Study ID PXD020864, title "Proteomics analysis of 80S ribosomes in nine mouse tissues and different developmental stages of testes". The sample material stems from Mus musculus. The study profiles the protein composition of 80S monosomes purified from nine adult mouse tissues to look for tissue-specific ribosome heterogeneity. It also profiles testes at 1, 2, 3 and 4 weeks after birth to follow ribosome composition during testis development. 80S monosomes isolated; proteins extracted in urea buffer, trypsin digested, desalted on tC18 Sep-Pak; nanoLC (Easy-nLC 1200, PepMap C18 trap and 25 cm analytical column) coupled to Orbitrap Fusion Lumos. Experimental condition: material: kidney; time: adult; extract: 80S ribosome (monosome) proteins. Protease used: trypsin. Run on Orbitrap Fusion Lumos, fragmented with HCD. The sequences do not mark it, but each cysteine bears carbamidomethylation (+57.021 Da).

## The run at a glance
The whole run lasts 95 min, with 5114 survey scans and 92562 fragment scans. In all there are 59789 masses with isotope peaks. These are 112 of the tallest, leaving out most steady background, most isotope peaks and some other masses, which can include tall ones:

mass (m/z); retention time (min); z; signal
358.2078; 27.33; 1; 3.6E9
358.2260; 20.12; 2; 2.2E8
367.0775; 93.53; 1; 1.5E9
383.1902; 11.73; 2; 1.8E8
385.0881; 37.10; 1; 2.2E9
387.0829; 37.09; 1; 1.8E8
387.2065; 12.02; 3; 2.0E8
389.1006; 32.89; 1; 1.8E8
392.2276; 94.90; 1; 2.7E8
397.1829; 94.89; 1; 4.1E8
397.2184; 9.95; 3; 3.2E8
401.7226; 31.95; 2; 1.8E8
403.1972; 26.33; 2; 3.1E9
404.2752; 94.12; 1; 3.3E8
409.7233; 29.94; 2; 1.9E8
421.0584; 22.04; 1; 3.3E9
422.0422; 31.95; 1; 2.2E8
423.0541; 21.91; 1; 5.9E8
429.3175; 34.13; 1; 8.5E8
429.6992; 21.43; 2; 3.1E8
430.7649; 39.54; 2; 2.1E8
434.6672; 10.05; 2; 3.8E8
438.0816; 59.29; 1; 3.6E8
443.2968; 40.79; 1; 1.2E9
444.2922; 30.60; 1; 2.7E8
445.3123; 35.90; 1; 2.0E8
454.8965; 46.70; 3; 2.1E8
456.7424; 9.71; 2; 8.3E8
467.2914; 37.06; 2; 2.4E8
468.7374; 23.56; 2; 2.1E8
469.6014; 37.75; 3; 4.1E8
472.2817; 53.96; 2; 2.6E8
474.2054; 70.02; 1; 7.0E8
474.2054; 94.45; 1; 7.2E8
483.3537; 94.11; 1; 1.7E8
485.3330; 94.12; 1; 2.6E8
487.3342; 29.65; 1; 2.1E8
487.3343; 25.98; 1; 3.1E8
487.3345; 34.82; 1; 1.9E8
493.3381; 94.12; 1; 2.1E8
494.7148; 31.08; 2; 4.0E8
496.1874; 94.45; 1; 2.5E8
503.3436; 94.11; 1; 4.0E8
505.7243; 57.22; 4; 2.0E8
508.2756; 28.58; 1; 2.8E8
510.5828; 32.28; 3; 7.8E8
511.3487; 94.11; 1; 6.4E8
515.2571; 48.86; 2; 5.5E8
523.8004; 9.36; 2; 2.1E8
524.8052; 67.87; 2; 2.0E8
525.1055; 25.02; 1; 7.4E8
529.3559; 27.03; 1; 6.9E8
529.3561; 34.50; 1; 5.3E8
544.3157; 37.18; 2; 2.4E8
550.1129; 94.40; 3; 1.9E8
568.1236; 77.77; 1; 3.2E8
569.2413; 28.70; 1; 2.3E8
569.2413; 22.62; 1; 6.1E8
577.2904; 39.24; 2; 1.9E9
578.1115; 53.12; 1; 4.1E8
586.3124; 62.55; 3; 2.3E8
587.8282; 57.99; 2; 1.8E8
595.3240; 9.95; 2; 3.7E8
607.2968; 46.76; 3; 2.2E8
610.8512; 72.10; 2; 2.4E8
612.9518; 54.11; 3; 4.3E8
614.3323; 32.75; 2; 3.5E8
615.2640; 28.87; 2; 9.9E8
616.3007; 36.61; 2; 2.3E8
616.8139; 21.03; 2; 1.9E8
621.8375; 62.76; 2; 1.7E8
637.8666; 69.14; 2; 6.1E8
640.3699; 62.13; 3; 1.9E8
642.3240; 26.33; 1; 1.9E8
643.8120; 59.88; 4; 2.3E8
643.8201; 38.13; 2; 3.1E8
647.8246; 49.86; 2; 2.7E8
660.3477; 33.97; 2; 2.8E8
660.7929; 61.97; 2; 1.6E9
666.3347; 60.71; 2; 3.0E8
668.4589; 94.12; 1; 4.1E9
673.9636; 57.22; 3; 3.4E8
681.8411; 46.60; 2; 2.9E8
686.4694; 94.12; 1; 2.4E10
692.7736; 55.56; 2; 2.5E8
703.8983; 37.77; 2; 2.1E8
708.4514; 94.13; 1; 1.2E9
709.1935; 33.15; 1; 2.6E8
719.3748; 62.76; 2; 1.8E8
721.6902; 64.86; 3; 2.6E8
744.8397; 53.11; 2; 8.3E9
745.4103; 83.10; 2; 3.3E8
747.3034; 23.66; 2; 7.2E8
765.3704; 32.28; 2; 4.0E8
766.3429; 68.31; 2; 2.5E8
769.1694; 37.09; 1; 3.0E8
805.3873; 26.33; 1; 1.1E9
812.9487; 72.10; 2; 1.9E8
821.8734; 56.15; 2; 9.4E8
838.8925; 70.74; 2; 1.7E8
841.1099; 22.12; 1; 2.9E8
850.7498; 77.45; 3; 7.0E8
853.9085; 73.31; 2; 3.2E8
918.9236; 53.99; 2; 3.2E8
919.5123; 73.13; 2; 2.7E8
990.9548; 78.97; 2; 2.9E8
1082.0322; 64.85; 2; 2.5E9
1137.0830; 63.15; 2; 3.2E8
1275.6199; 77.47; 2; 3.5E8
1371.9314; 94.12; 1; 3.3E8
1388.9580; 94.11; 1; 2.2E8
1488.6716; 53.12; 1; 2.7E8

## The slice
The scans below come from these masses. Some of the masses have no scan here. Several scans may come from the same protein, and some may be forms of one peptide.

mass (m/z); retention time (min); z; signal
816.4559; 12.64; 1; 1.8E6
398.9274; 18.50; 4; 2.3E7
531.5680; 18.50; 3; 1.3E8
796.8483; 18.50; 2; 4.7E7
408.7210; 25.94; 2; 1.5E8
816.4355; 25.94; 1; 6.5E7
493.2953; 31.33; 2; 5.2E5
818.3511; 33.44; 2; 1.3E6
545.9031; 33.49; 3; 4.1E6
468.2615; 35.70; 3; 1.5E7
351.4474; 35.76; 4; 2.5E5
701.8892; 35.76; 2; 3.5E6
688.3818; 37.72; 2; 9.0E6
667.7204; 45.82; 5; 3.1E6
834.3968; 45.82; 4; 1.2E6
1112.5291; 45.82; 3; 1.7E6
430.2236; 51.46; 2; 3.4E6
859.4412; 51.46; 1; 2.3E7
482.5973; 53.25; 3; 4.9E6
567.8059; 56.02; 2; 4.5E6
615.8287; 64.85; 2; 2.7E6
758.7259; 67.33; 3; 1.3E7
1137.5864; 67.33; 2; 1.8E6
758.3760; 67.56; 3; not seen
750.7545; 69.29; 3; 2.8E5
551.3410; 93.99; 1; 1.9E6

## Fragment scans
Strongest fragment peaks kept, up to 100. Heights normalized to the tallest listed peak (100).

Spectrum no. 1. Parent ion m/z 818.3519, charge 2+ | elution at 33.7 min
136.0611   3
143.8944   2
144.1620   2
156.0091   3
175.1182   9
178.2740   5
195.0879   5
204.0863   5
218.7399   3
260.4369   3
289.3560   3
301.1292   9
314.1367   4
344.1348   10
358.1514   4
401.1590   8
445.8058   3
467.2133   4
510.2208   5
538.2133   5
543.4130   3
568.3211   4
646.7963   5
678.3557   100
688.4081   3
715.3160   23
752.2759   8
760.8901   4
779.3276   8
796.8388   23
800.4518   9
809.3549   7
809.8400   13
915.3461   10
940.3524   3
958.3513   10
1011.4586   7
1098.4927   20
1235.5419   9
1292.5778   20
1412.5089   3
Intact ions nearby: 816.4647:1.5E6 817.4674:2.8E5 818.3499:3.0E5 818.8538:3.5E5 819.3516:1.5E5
Ions assigned:
175.1182	y1
195.0879	HG internal
344.1348	b2
401.1590	b3
510.2208	a4
538.2133	b4
646.7963	y12²⁺
678.3557	y6
715.3160	y13²⁺
809.3549	prec-H2O²⁺
809.8400	prec-NH3²⁺
940.3524	b8-H2O
958.3513	b8
1011.4586	y9
1098.4927	y10
1235.5419	y11
1292.5778	y12
Proposed peptides:
1. [Carbamyl]-YHGHSMSDPGVSYR (0.85)

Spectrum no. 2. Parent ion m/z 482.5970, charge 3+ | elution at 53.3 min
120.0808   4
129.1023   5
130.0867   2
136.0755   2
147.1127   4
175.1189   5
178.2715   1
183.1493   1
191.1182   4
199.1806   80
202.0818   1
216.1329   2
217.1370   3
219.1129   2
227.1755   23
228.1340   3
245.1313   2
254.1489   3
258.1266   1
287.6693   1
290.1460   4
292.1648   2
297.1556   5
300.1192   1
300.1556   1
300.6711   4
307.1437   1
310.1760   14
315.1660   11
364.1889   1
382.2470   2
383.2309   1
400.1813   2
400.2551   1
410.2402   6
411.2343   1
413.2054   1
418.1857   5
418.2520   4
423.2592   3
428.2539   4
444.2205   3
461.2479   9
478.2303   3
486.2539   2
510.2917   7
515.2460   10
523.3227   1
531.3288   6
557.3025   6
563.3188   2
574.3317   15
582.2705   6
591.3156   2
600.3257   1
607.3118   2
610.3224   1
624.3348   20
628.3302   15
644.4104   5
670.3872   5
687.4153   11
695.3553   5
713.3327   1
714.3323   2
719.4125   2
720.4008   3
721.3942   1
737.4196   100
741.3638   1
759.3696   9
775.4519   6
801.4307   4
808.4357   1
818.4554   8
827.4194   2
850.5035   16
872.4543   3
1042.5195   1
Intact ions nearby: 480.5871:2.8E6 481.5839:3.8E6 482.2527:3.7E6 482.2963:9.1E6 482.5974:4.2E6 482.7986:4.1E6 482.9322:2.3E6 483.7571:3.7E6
Ions assigned:
175.1189	y1
216.1329	b2
258.1266	b5²⁺
287.6693	y4²⁺
290.1460	y2
300.1192	SDP internal
400.1813	b4-H2O
413.2054	SDPI internal
444.2205	y3-NH3
461.2479	y3
515.2460	b5
557.3025	y4-NH3
574.3317	y4
607.3118	y10-NH3²⁺
610.3224	b6-H2O
628.3302	b6
670.3872	y5-NH3
687.4153	y5
741.3638	b7-H2O
759.3696	b7
801.4307	y6-NH3
818.4554	y6
872.4543	b8
Proposed peptides:
1. SKSDPIMLLK[Carbamyl]DR (0.90)

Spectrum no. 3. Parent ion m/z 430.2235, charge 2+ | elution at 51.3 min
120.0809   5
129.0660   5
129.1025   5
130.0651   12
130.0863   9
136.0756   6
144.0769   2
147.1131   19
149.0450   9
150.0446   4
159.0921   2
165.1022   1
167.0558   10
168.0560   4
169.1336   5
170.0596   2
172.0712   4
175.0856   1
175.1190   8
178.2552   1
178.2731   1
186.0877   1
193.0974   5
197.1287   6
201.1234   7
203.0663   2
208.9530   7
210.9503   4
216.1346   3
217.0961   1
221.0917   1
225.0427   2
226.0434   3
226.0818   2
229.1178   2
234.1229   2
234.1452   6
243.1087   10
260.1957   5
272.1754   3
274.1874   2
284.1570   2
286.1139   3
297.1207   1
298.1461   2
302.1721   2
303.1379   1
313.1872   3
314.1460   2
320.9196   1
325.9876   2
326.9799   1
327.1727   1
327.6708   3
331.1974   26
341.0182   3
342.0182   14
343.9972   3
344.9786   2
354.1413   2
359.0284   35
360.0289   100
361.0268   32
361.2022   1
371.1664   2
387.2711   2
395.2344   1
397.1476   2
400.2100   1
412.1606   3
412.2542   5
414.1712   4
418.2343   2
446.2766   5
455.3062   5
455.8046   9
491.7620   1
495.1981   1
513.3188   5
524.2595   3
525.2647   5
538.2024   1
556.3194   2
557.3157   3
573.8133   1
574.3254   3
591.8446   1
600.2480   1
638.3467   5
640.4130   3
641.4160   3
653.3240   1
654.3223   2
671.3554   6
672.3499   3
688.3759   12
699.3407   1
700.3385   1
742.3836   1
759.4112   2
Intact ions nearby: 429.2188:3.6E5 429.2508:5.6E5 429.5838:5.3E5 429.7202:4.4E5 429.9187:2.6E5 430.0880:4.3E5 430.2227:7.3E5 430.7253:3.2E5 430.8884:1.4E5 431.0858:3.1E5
Ions assigned:
129.1025	y1-H2O
130.0863	y1-NH3
144.0769	a2
147.1131	y1
159.0921	W immonium
172.0712	b2
260.1957	y2
286.1139	b3
397.1476	b4-NH3
414.1712	b4
446.2766	y3
556.3194	y4-H2O
600.2480	b5
671.3554	y5-NH3
688.3759	y5
742.3836	y6-NH3
759.4112	y6
Proposed peptides:
1. [Carbamyl]-GANQWIK (0.85)

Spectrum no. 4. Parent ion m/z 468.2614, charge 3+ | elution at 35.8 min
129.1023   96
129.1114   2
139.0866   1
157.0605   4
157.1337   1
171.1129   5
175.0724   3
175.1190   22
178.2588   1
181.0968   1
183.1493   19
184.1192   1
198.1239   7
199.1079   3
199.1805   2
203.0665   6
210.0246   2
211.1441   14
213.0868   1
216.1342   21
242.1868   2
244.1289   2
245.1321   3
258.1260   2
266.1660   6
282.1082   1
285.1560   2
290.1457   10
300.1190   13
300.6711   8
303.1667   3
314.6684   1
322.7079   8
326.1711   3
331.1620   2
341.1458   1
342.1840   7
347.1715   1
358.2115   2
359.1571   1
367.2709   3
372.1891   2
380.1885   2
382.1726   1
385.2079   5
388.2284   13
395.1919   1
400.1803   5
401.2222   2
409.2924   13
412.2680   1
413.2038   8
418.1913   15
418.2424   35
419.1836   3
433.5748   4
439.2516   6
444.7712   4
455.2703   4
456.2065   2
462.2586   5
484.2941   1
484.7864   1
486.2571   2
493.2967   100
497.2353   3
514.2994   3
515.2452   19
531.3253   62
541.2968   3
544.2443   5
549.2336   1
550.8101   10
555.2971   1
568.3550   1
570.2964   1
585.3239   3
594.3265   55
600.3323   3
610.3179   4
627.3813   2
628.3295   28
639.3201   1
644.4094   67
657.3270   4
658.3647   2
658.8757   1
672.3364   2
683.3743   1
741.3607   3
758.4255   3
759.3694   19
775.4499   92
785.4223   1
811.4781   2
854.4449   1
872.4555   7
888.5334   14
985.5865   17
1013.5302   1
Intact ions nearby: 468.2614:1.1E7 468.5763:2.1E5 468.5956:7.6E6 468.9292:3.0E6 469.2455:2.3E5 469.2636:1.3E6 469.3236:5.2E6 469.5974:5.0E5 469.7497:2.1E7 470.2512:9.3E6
Relative to scan 2, the neutral mass is about 43.01 Da lighter. Shared peaks include scan 2's b2, b5, b5²⁺, b6, b7, b8, y1 and y2. Moved by the same mass, divided by the ion's charge: that scan's y3 to 418.2424, y4 to 531.3253, y4²⁺ to 266.1660, y5 to 644.4094, y6 to 775.4499.
Ions assigned:
175.0724	SD-CO internal
175.1190	y1
183.1493	PI-CO internal
198.1239	b2-H2O
199.1079	b2-NH3
203.0665	SD internal
211.1441	PI internal
213.0868	DP internal
216.1342	b2
242.1868	LK internal
244.1289	KD internal
245.1321	IM internal
258.1260	b5²⁺
266.1660	y4²⁺
282.1082	SDP-H2O internal
285.1560	b3-H2O
290.1457	y2
300.1190	SDP internal
303.1667	b3
314.6684	b6²⁺
322.7079	y5²⁺
326.1711	DPI internal
331.1620	KSD internal
342.1840	PIM internal
380.1885	b7²⁺
388.2284	y6²⁺
400.1803	b4-H2O
413.2038	SDPI internal
418.1913	b4
418.2424	y3
439.2516	y11³⁺
444.7712	y7²⁺
455.2703	PIML internal
462.2586	prec-H2O³⁺
484.2941	y8-H2O²⁺
484.7864	y8-NH3²⁺
493.2967	y8²⁺
497.2353	b5-H2O
514.2994	y4-NH3
515.2452	b5
531.3253	y4
550.8101	y9²⁺
568.3550	PIMLL internal
585.3239	y10-H2O²⁺
594.3265	y10²⁺
600.3323	a6
610.3179	b6-H2O
627.3813	y5-NH3
628.3295	b6
644.4094	y5
741.3607	b7-H2O
758.4255	y6-NH3
759.3694	b7
775.4499	y6
854.4449	b8-H2O
872.4555	b8
888.5334	y7
985.5865	y8
Proposed peptides:
1. SKSDPIMLLKDR (0.99)

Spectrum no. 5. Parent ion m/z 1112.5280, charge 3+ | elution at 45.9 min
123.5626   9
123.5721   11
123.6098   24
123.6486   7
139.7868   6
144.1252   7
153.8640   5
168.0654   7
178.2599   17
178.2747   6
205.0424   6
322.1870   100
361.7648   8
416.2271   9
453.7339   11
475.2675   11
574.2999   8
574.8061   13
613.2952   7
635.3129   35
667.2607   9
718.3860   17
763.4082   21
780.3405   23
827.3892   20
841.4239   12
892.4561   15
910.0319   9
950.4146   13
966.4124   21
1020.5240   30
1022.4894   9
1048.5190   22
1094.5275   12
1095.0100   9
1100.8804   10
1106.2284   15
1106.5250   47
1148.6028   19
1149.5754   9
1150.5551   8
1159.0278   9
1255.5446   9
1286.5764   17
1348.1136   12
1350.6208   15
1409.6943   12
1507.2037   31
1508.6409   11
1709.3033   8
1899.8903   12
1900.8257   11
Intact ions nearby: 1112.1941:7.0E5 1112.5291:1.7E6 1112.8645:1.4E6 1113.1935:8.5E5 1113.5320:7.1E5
Ions assigned:
322.1870	y2
416.2271	b4
453.7339	b8²⁺
574.2999	b10²⁺
574.8061	y9²⁺
635.3129	y5
718.3860	y12²⁺
763.4082	y6
827.3892	b14²⁺
841.4239	y14²⁺
892.4561	y7
950.4146	b16²⁺
1020.5240	y8
1106.5250	prec-NH3³⁺
1148.6028	y9
1286.5764	b22²⁺
1350.6208	b23²⁺
1409.6943	b12
1507.2037	b26²⁺
Proposed peptides:
1. ASTRPQHQIQFDEDMDSSLKQEKPTDFR selected as M+1 (0.90)

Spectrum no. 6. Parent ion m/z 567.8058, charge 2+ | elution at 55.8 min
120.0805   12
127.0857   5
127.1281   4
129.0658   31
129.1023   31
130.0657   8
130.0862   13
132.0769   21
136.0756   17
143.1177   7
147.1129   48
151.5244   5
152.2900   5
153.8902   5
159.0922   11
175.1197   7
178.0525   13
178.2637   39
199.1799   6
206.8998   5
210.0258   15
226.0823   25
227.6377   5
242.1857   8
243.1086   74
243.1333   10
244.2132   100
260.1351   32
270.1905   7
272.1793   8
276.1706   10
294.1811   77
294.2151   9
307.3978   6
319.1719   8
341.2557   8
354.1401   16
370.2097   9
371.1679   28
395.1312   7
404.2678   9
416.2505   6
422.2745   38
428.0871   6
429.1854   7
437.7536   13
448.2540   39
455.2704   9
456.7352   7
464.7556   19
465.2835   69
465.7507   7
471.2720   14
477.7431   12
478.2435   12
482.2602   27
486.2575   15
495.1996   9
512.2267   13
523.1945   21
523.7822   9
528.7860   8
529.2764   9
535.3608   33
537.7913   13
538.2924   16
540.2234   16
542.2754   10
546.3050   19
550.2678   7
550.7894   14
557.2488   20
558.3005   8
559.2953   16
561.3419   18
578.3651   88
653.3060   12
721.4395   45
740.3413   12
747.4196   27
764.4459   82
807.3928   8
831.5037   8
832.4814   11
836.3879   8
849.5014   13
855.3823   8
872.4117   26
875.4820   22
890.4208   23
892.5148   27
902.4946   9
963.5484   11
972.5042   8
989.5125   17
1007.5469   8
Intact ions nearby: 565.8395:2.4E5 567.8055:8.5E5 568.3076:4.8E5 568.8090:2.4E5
Ions assigned:
120.0805	F immonium
129.0658	b2
129.1023	y1-H2O
130.0862	y1-NH3
147.1129	y1
159.0922	W immonium
226.0823	b3-NH3
243.1086	b3
276.1706	y2-H2O
294.1811	y2
354.1401	b4-NH3
371.1679	b4
429.1854	NQW internal
448.2540	y3-NH3
465.2835	y3
471.2720	WIK[Carbamyl] internal
540.2234	b5-NH3
542.2754	NQWI internal
557.2488	b5
559.2953	prec-NH3²⁺
561.3419	y4-NH3
578.3651	y4
653.3060	b6-NH3
747.4196	y5-NH3
764.4459	y5
875.4820	y6-NH3
989.5125	y7-NH3
Proposed peptides:
1. GANQWIK[Carbamyl]FK (0.85)

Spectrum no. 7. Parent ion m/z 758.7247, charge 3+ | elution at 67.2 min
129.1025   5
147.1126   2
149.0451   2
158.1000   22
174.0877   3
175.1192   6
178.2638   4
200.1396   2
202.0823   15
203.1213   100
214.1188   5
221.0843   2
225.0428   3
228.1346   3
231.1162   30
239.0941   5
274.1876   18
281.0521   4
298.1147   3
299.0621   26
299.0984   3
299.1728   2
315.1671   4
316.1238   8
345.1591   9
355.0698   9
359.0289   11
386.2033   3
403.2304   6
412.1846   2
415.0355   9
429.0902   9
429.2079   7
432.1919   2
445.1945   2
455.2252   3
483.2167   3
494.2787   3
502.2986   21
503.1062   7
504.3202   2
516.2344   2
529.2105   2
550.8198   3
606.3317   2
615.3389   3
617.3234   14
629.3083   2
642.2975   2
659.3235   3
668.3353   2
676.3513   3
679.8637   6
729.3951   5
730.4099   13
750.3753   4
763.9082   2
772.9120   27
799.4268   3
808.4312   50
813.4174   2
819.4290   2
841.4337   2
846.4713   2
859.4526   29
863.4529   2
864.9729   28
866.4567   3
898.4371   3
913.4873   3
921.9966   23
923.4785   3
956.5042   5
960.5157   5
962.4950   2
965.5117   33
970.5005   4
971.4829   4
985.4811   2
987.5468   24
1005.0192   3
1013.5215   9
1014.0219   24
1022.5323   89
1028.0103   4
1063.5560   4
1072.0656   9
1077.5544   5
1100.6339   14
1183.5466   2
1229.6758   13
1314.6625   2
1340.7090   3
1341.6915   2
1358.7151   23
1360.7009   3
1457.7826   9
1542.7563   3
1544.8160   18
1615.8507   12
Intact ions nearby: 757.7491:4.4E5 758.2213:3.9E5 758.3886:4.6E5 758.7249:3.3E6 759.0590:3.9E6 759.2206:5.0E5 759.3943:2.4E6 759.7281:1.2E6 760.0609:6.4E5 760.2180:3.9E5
Ions assigned:
174.0877	NS-CO internal
175.1192	y1
200.1396	NL-CO internal
202.0823	NS internal
203.1213	a2
214.1188	VN internal
228.1346	NL internal
231.1162	b2
274.1876	y2
298.1147	NSN-H2O internal
299.1728	NLA internal
315.1671	SNL internal
316.1238	NSN internal
345.1591	b3
386.2033	y3-NH3
403.2304	y3
429.2079	NSNL internal
432.1919	b4
445.1945	SVEE internal
494.2787	y8²⁺
502.2986	y4
529.2105	b5-NH3
550.8198	y9²⁺
606.3317	y10-H2O²⁺
615.3389	y10²⁺
617.3234	y5
642.2975	b6-NH3
659.3235	b6
679.8637	y11²⁺
729.3951	y12²⁺
730.4099	y6
763.9082	y13-H2O²⁺
772.9120	y13²⁺
799.4268	y14-H2O²⁺
808.4312	y14²⁺
859.4526	y7
864.9729	y15²⁺
898.4371	b9-H2O
913.4873	y16-NH3²⁺
921.9966	y16²⁺
956.5042	y17-H2O²⁺
965.5117	y17²⁺
987.5468	y8
1013.5215	y18-H2O²⁺
1014.0219	y18-NH3²⁺
1022.5323	y18²⁺
1063.5560	y19-NH3²⁺
1072.0656	y19²⁺
1100.6339	y9
1229.6758	y10
1340.7090	y11-H2O
1341.6915	y11-NH3
1358.7151	y11
1457.7826	y12
1544.8160	y13
1615.8507	y14
Proposed peptides:
1. MVNSNLASVEELKEIDVEVR (0.99)

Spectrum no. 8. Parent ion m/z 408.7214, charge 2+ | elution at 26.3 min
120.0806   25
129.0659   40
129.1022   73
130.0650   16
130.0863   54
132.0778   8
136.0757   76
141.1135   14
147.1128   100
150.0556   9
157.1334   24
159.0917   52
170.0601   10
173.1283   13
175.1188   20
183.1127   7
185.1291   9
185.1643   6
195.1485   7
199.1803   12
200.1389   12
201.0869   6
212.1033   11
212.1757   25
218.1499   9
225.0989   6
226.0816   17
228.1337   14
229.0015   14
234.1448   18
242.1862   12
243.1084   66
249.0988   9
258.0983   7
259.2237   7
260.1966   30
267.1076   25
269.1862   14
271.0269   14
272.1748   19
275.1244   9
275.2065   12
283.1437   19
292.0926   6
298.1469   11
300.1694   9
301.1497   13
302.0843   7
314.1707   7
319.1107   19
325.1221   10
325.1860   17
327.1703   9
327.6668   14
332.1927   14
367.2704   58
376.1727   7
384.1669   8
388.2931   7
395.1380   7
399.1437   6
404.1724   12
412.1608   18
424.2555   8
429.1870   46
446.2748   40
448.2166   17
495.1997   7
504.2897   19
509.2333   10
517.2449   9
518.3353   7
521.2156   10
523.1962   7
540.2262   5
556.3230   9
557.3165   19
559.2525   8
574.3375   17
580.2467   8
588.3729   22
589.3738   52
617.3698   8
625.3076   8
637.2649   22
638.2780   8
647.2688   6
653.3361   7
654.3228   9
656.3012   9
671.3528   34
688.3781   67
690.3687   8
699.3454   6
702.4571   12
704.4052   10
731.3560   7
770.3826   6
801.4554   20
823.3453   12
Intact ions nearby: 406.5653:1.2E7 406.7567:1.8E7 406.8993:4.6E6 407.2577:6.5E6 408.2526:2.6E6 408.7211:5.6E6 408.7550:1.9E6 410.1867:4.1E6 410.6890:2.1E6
Against scan 3, the neutral mass is about 43.00 Da lighter. The peaks in common include scan 3's y1, y2, y3 and y5. Moved by the same mass: scan 3's b2 to 129.0659, b3 to 243.1084.
Ions assigned:
129.0659	b2
129.1022	y1-H2O
130.0863	y1-NH3
147.1128	y1
159.0917	W immonium
225.0989	b3-H2O
226.0816	b3-NH3
242.1862	y2-H2O
243.1084	b3
260.1966	y2
429.1870	NQW internal
446.2748	y3
556.3230	y4-H2O
574.3375	y4
671.3528	y5-NH3
688.3781	y5
Proposed peptides:
1. GANQWIK (0.99)

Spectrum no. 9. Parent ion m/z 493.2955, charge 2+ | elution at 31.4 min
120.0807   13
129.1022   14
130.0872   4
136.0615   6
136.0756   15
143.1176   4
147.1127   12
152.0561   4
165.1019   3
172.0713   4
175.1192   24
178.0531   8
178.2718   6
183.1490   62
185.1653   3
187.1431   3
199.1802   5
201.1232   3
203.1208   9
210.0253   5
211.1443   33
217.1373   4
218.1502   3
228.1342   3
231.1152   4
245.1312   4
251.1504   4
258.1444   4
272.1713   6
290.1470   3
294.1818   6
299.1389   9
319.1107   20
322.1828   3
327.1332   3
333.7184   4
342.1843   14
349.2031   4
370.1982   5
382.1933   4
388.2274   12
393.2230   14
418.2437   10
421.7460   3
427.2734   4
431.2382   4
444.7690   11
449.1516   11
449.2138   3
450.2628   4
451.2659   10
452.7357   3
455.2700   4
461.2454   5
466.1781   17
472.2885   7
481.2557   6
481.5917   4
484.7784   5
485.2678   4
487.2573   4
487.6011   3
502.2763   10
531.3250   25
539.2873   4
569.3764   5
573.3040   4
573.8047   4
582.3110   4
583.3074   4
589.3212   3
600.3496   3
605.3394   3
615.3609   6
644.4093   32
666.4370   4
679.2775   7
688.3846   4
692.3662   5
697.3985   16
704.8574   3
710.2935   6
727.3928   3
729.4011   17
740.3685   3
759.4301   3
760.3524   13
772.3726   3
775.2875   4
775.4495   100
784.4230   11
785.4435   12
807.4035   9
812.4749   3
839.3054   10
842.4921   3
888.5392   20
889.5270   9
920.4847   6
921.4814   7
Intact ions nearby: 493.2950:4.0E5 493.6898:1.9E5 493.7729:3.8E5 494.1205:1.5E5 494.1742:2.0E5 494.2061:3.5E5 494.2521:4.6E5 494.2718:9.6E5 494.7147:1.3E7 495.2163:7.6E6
Relative to scan 4, the neutral mass is about 417.19 Da lighter. Shared peaks include that scan's y2, y3, y4, y5, y6, y6²⁺, y7 and y7²⁺. Shifted by that mass: scan 4's b6 to 211.1443 (b2 here), b7 to 342.1843 (b3 here), b8 to 455.2700 (b4 here).
Ions assigned:
175.1192	y1
183.1490	a2
211.1443	b2
217.1373	IM-CO internal
245.1312	IM internal
290.1470	y2
342.1843	b3
388.2274	y6²⁺
418.2437	y3
427.2734	a4
444.7690	y7²⁺
455.2700	b4
484.7784	prec-NH3²⁺
531.3250	y4
644.4093	y5
775.4495	y6
888.5392	y7
Proposed peptides:
1. PIMLLKDR (0.99)

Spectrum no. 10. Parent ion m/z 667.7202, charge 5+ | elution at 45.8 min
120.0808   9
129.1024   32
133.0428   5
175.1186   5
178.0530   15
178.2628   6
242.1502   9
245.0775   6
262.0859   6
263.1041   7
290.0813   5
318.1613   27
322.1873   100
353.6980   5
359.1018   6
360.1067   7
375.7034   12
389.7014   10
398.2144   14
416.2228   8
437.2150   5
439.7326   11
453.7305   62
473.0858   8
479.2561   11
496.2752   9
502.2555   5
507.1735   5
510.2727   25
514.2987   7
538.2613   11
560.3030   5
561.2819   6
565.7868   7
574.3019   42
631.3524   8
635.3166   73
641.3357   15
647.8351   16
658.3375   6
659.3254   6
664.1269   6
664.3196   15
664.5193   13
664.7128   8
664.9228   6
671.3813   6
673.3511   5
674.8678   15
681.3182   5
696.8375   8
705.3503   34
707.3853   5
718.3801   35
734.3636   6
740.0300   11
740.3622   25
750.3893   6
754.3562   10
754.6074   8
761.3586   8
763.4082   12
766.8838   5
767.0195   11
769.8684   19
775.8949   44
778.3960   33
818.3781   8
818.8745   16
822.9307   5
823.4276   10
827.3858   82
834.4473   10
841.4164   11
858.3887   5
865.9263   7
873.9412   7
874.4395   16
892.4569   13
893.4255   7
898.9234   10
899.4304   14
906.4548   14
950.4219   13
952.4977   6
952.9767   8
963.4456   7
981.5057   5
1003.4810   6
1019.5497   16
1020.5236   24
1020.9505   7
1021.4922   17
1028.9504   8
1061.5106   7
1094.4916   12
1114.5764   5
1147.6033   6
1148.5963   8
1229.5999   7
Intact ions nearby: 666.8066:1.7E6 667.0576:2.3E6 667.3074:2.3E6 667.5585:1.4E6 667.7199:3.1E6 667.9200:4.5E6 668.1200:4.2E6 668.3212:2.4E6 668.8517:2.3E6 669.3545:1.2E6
Ions assigned:
120.0808	F immonium
175.1186	y1
242.1502	QI internal
245.0775	DE internal
263.1041	FD internal
318.1613	y5²⁺
322.1873	y2
360.1067	DED internal
389.7014	b7²⁺
398.2144	b4-H2O
416.2228	b4
437.2150	y3
453.7305	b8²⁺
479.2561	y12³⁺
507.1735	FDED internal
510.2727	b9²⁺
514.2987	KQEK internal
538.2613	y4
561.2819	y14³⁺
565.7868	b10-NH3²⁺
574.3019	b10²⁺
631.3524	y10²⁺
635.3166	y5
641.3357	b6
647.8351	b11²⁺
664.1269	prec-H2O⁵⁺
664.3196	prec-NH3⁵⁺
664.5193	prec-NH3⁵⁺+i
674.8678	y11²⁺
696.8375	b12-NH3²⁺
705.3503	b12²⁺
718.3801	y12²⁺
761.3586	b7-NH3
763.4082	y6
766.8838	y13-H2O²⁺
769.8684	b13²⁺
775.8949	y13²⁺
778.3960	b7
818.3781	b14-H2O²⁺
818.8745	b14-NH3²⁺
827.3858	b14²⁺
841.4164	y14²⁺
874.4395	y7-H2O
892.4569	y7
898.9234	y15²⁺
899.4304	y15²⁺+i
906.4548	b8
950.4219	b16²⁺
963.4456	y16²⁺
1003.4810	y8-NH3
1019.5497	b9
1020.5236	y8
1020.9505	y17²⁺
1028.9504	b18-NH3²⁺
1094.4916	y18²⁺
1147.6033	b10
1148.5963	y9
Proposed peptides:
1. ASTRPQHQIQFDEDMDSSLKQEKPTDFR (0.99)

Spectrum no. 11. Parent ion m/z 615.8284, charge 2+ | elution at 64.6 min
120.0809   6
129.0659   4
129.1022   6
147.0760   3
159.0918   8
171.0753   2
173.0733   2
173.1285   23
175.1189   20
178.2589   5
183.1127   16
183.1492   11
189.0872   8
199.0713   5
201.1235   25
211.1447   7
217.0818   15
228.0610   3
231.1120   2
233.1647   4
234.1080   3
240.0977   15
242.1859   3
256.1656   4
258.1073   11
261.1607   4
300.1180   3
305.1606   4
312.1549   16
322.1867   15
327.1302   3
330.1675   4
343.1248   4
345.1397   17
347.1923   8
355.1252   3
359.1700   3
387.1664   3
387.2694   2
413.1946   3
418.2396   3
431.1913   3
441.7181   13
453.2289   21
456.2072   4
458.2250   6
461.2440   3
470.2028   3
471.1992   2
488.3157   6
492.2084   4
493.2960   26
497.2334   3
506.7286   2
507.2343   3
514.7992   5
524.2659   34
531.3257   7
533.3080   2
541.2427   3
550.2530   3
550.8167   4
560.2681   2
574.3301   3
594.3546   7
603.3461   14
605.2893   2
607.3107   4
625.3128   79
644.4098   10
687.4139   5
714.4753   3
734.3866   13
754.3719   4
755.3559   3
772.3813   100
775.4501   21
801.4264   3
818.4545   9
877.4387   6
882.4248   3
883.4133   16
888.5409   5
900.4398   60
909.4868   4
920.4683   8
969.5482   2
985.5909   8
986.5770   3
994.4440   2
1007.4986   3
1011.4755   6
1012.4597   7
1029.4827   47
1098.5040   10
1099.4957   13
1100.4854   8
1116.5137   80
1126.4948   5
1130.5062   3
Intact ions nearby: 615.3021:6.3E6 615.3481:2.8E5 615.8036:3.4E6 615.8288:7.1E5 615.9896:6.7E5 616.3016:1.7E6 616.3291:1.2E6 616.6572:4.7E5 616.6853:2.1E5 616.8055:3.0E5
Ions assigned:
175.1189	y1
228.0610	b2-H2O
343.1248	b3
418.2396	y3
456.2072	b4
493.2960	y8²⁺
531.3257	y4
550.8167	y9²⁺
607.3107	prec-NH3²⁺
644.4098	y5
775.4501	y6
888.5409	y7
985.5909	y8
Proposed peptides:
1. [Carbamyl]-SDPIMLLKDR (0.35)

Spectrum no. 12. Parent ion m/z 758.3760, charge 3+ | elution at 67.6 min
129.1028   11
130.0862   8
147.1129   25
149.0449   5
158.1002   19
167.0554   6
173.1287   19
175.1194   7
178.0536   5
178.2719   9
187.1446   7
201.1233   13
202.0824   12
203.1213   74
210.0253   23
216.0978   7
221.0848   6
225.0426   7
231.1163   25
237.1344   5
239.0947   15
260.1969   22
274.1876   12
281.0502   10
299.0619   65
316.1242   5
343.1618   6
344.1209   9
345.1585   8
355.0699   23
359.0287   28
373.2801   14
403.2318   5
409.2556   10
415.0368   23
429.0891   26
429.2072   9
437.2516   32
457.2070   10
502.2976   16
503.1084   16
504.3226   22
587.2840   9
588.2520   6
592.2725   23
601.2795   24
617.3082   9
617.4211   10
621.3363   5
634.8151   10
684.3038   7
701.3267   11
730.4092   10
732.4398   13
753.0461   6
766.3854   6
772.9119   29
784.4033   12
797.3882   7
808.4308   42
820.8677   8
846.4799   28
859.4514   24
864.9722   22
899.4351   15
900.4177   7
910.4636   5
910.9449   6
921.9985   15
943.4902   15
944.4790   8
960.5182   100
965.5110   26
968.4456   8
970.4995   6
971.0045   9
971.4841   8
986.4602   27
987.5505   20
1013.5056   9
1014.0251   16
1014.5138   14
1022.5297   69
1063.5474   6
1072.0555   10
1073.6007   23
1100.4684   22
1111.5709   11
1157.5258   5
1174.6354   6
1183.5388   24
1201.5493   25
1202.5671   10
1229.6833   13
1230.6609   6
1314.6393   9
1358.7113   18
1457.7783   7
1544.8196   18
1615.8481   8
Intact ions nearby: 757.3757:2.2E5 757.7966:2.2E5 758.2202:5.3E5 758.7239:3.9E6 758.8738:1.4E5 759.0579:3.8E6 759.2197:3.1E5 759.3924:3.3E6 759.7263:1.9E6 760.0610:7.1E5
Ions assigned:
175.1194	y1
274.1876	y2
344.1209	b3
403.2318	y3
502.2976	y4
730.4092	y6
772.9119	y13²⁺
808.4308	y14²⁺
859.4514	y7
864.9722	y15²⁺
921.9985	y16²⁺
965.5110	y17²⁺
987.5505	y8
1014.0251	y18²⁺
1063.5474	y19²⁺
1229.6833	y10
1358.7113	y11
1457.7783	y12
1544.8196	y13
1615.8481	y14
Proposed peptides:
1. M[Oxidation]VN[Ammonia-loss]SNLASVEELKEIDVEVR (0.35)

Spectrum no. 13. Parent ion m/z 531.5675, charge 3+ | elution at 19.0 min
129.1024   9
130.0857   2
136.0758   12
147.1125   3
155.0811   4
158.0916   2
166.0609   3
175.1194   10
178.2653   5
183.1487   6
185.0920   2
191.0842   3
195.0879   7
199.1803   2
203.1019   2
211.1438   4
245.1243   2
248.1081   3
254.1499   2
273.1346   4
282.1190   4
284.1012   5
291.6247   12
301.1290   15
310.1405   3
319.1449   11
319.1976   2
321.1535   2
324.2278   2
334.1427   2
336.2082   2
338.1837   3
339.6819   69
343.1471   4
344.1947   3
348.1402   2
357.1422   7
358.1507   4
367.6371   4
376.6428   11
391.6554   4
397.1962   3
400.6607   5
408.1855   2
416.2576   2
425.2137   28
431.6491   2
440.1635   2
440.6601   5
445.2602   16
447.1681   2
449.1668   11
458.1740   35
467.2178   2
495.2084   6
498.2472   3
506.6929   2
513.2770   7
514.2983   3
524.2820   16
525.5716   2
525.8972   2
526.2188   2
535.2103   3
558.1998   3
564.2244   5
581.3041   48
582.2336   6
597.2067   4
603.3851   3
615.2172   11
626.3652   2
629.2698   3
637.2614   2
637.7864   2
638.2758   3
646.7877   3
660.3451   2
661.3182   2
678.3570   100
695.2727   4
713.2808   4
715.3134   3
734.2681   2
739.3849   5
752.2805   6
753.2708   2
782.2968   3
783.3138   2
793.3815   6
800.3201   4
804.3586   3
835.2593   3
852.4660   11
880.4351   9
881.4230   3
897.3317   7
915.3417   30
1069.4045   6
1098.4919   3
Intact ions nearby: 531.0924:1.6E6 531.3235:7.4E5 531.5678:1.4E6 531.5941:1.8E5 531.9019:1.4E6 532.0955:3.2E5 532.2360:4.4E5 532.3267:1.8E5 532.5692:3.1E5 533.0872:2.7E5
Compared with scan 1, this peptide measures about 43.01 Da lighter. Shared peaks include that scan's y1, y6, y10, y12²⁺ and y13²⁺. Shifted by that mass: scan 1's b2 to 301.1290, b3 to 358.1507, b4 to 495.2084, b8 to 915.3417.
Ions assigned:
136.0758	Y immonium
155.0811	PG internal
158.0916	y1-NH3
175.1194	y1
195.0879	HG internal
248.1081	b4²⁺
254.1499	PGV internal
273.1346	a2
282.1190	GHS internal
291.6247	b5²⁺
301.1290	b2
321.1535	y2-NH3
338.1837	y2
339.6819	y6²⁺
348.1402	b6-H2O²⁺
357.1422	b6²⁺
358.1507	b3
391.6554	b7-H2O²⁺
397.1962	y7²⁺
400.6607	b7²⁺
408.1855	y3-NH3
425.2137	y3
449.1668	b8-H2O²⁺
458.1740	b8²⁺
467.2178	a4
495.2084	b4
524.2820	y4
525.8972	prec-NH3³⁺
535.2103	b10²⁺
581.3041	y5
637.7864	y12-H2O²⁺
638.2758	y12-NH3²⁺
646.7877	y12²⁺
660.3451	y6-H2O
678.3570	y6
695.2727	b6-H2O
713.2808	b6
715.3134	y13²⁺
782.2968	b7-H2O
793.3815	y7
800.3201	b7
897.3317	b8-H2O
915.3417	b8
1069.4045	b10
1098.4919	y10
Proposed peptides:
1. YHGHSMSDPGVSYR (0.99)

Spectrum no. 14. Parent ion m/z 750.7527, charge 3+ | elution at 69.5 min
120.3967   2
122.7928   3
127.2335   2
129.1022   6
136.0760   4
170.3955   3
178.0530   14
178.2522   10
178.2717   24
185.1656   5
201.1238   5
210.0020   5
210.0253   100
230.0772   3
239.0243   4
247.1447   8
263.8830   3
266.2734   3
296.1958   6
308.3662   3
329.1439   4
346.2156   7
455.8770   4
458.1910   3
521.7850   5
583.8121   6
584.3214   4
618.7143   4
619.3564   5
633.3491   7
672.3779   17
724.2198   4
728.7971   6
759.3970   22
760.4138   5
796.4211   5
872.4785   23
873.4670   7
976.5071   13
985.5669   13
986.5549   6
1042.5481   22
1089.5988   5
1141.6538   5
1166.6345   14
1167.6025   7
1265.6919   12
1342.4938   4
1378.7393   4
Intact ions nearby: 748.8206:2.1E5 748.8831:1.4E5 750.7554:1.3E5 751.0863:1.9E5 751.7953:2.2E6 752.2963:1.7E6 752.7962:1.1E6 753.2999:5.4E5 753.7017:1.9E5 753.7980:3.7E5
Ions assigned:
185.1656	a2
583.8121	b11²⁺
633.3491	b12²⁺
672.3779	y6
759.3970	y7
796.4211	b7
872.4785	y8
873.4670	b17-NH3²⁺
985.5669	y9
1141.6538	y11
1166.6345	b11
1265.6919	b12
Proposed peptides:
1. LVSRPQDALEGVILSPSLEAR (0.90)

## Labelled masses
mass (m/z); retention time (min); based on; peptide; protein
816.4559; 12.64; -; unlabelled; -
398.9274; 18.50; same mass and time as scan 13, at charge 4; YHGHSMSDPGVSYR; Pdha1
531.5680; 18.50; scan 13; YHGHSMSDPGVSYR; Pdha1
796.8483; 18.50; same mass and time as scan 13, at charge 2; YHGHSMSDPGVSYR; Pdha1
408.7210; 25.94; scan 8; GANQWIK; Pdha1
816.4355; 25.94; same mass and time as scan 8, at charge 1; GANQWIK; Pdha1
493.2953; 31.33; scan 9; PIMLLKDR; Pdha1
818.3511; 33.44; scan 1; [Carbamyl]-YHGHSMSDPGVSYR; Pdha1
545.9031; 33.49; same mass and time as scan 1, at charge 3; [Carbamyl]-YHGHSMSDPGVSYR; Pdha1
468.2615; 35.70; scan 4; SKSDPIMLLKDR; Pdha1
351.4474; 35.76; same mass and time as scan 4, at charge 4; SKSDPIMLLKDR; Pdha1
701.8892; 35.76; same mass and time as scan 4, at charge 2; SKSDPIMLLKDR; Pdha1
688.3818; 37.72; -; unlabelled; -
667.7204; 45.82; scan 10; ASTRPQHQIQFDEDMDSSLKQEKPTDFR; Mrps31
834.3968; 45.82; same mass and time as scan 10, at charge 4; ASTRPQHQIQFDEDMDSSLKQEKPTDFR; Mrps31
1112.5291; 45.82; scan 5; ASTRPQHQIQFDEDMDSSLKQEKPTDFR selected as M+1; Mrps31
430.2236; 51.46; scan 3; [Carbamyl]-GANQWIK; Pdha1
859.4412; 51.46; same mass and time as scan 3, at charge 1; [Carbamyl]-GANQWIK; Pdha1
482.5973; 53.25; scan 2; SKSDPIMLLK[Carbamyl]DR; Pdha1
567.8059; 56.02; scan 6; GANQWIK[Carbamyl]FK; Pdha1
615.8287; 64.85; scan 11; [Carbamyl]-SDPIMLLKDR (only a guess); Pdha1, if the peptide is right
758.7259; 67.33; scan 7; MVNSNLASVEELKEIDVEVR; Pdha1
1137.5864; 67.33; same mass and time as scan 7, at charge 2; MVNSNLASVEELKEIDVEVR; Pdha1
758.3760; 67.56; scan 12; M[Oxidation]VN[Ammonia-loss]SNLASVEELKEIDVEVR (only a guess); Pdha1, if the peptide is right
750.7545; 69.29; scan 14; LVSRPQDALEGVILSPSLEAR; Atad3a
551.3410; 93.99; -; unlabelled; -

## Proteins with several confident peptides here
- Scans 1, 2, 3, 4, 6, 7, 8, 9 and 13: 6 peptides of Pyruvate dehydrogenase E1 component subunit alpha, somatic form, mitochondrial (Pdha1, P35486). These scans cover residues 289-302, 312-343 and 379-387 of its 390 residues. Scans 11 and 12 may belong here too.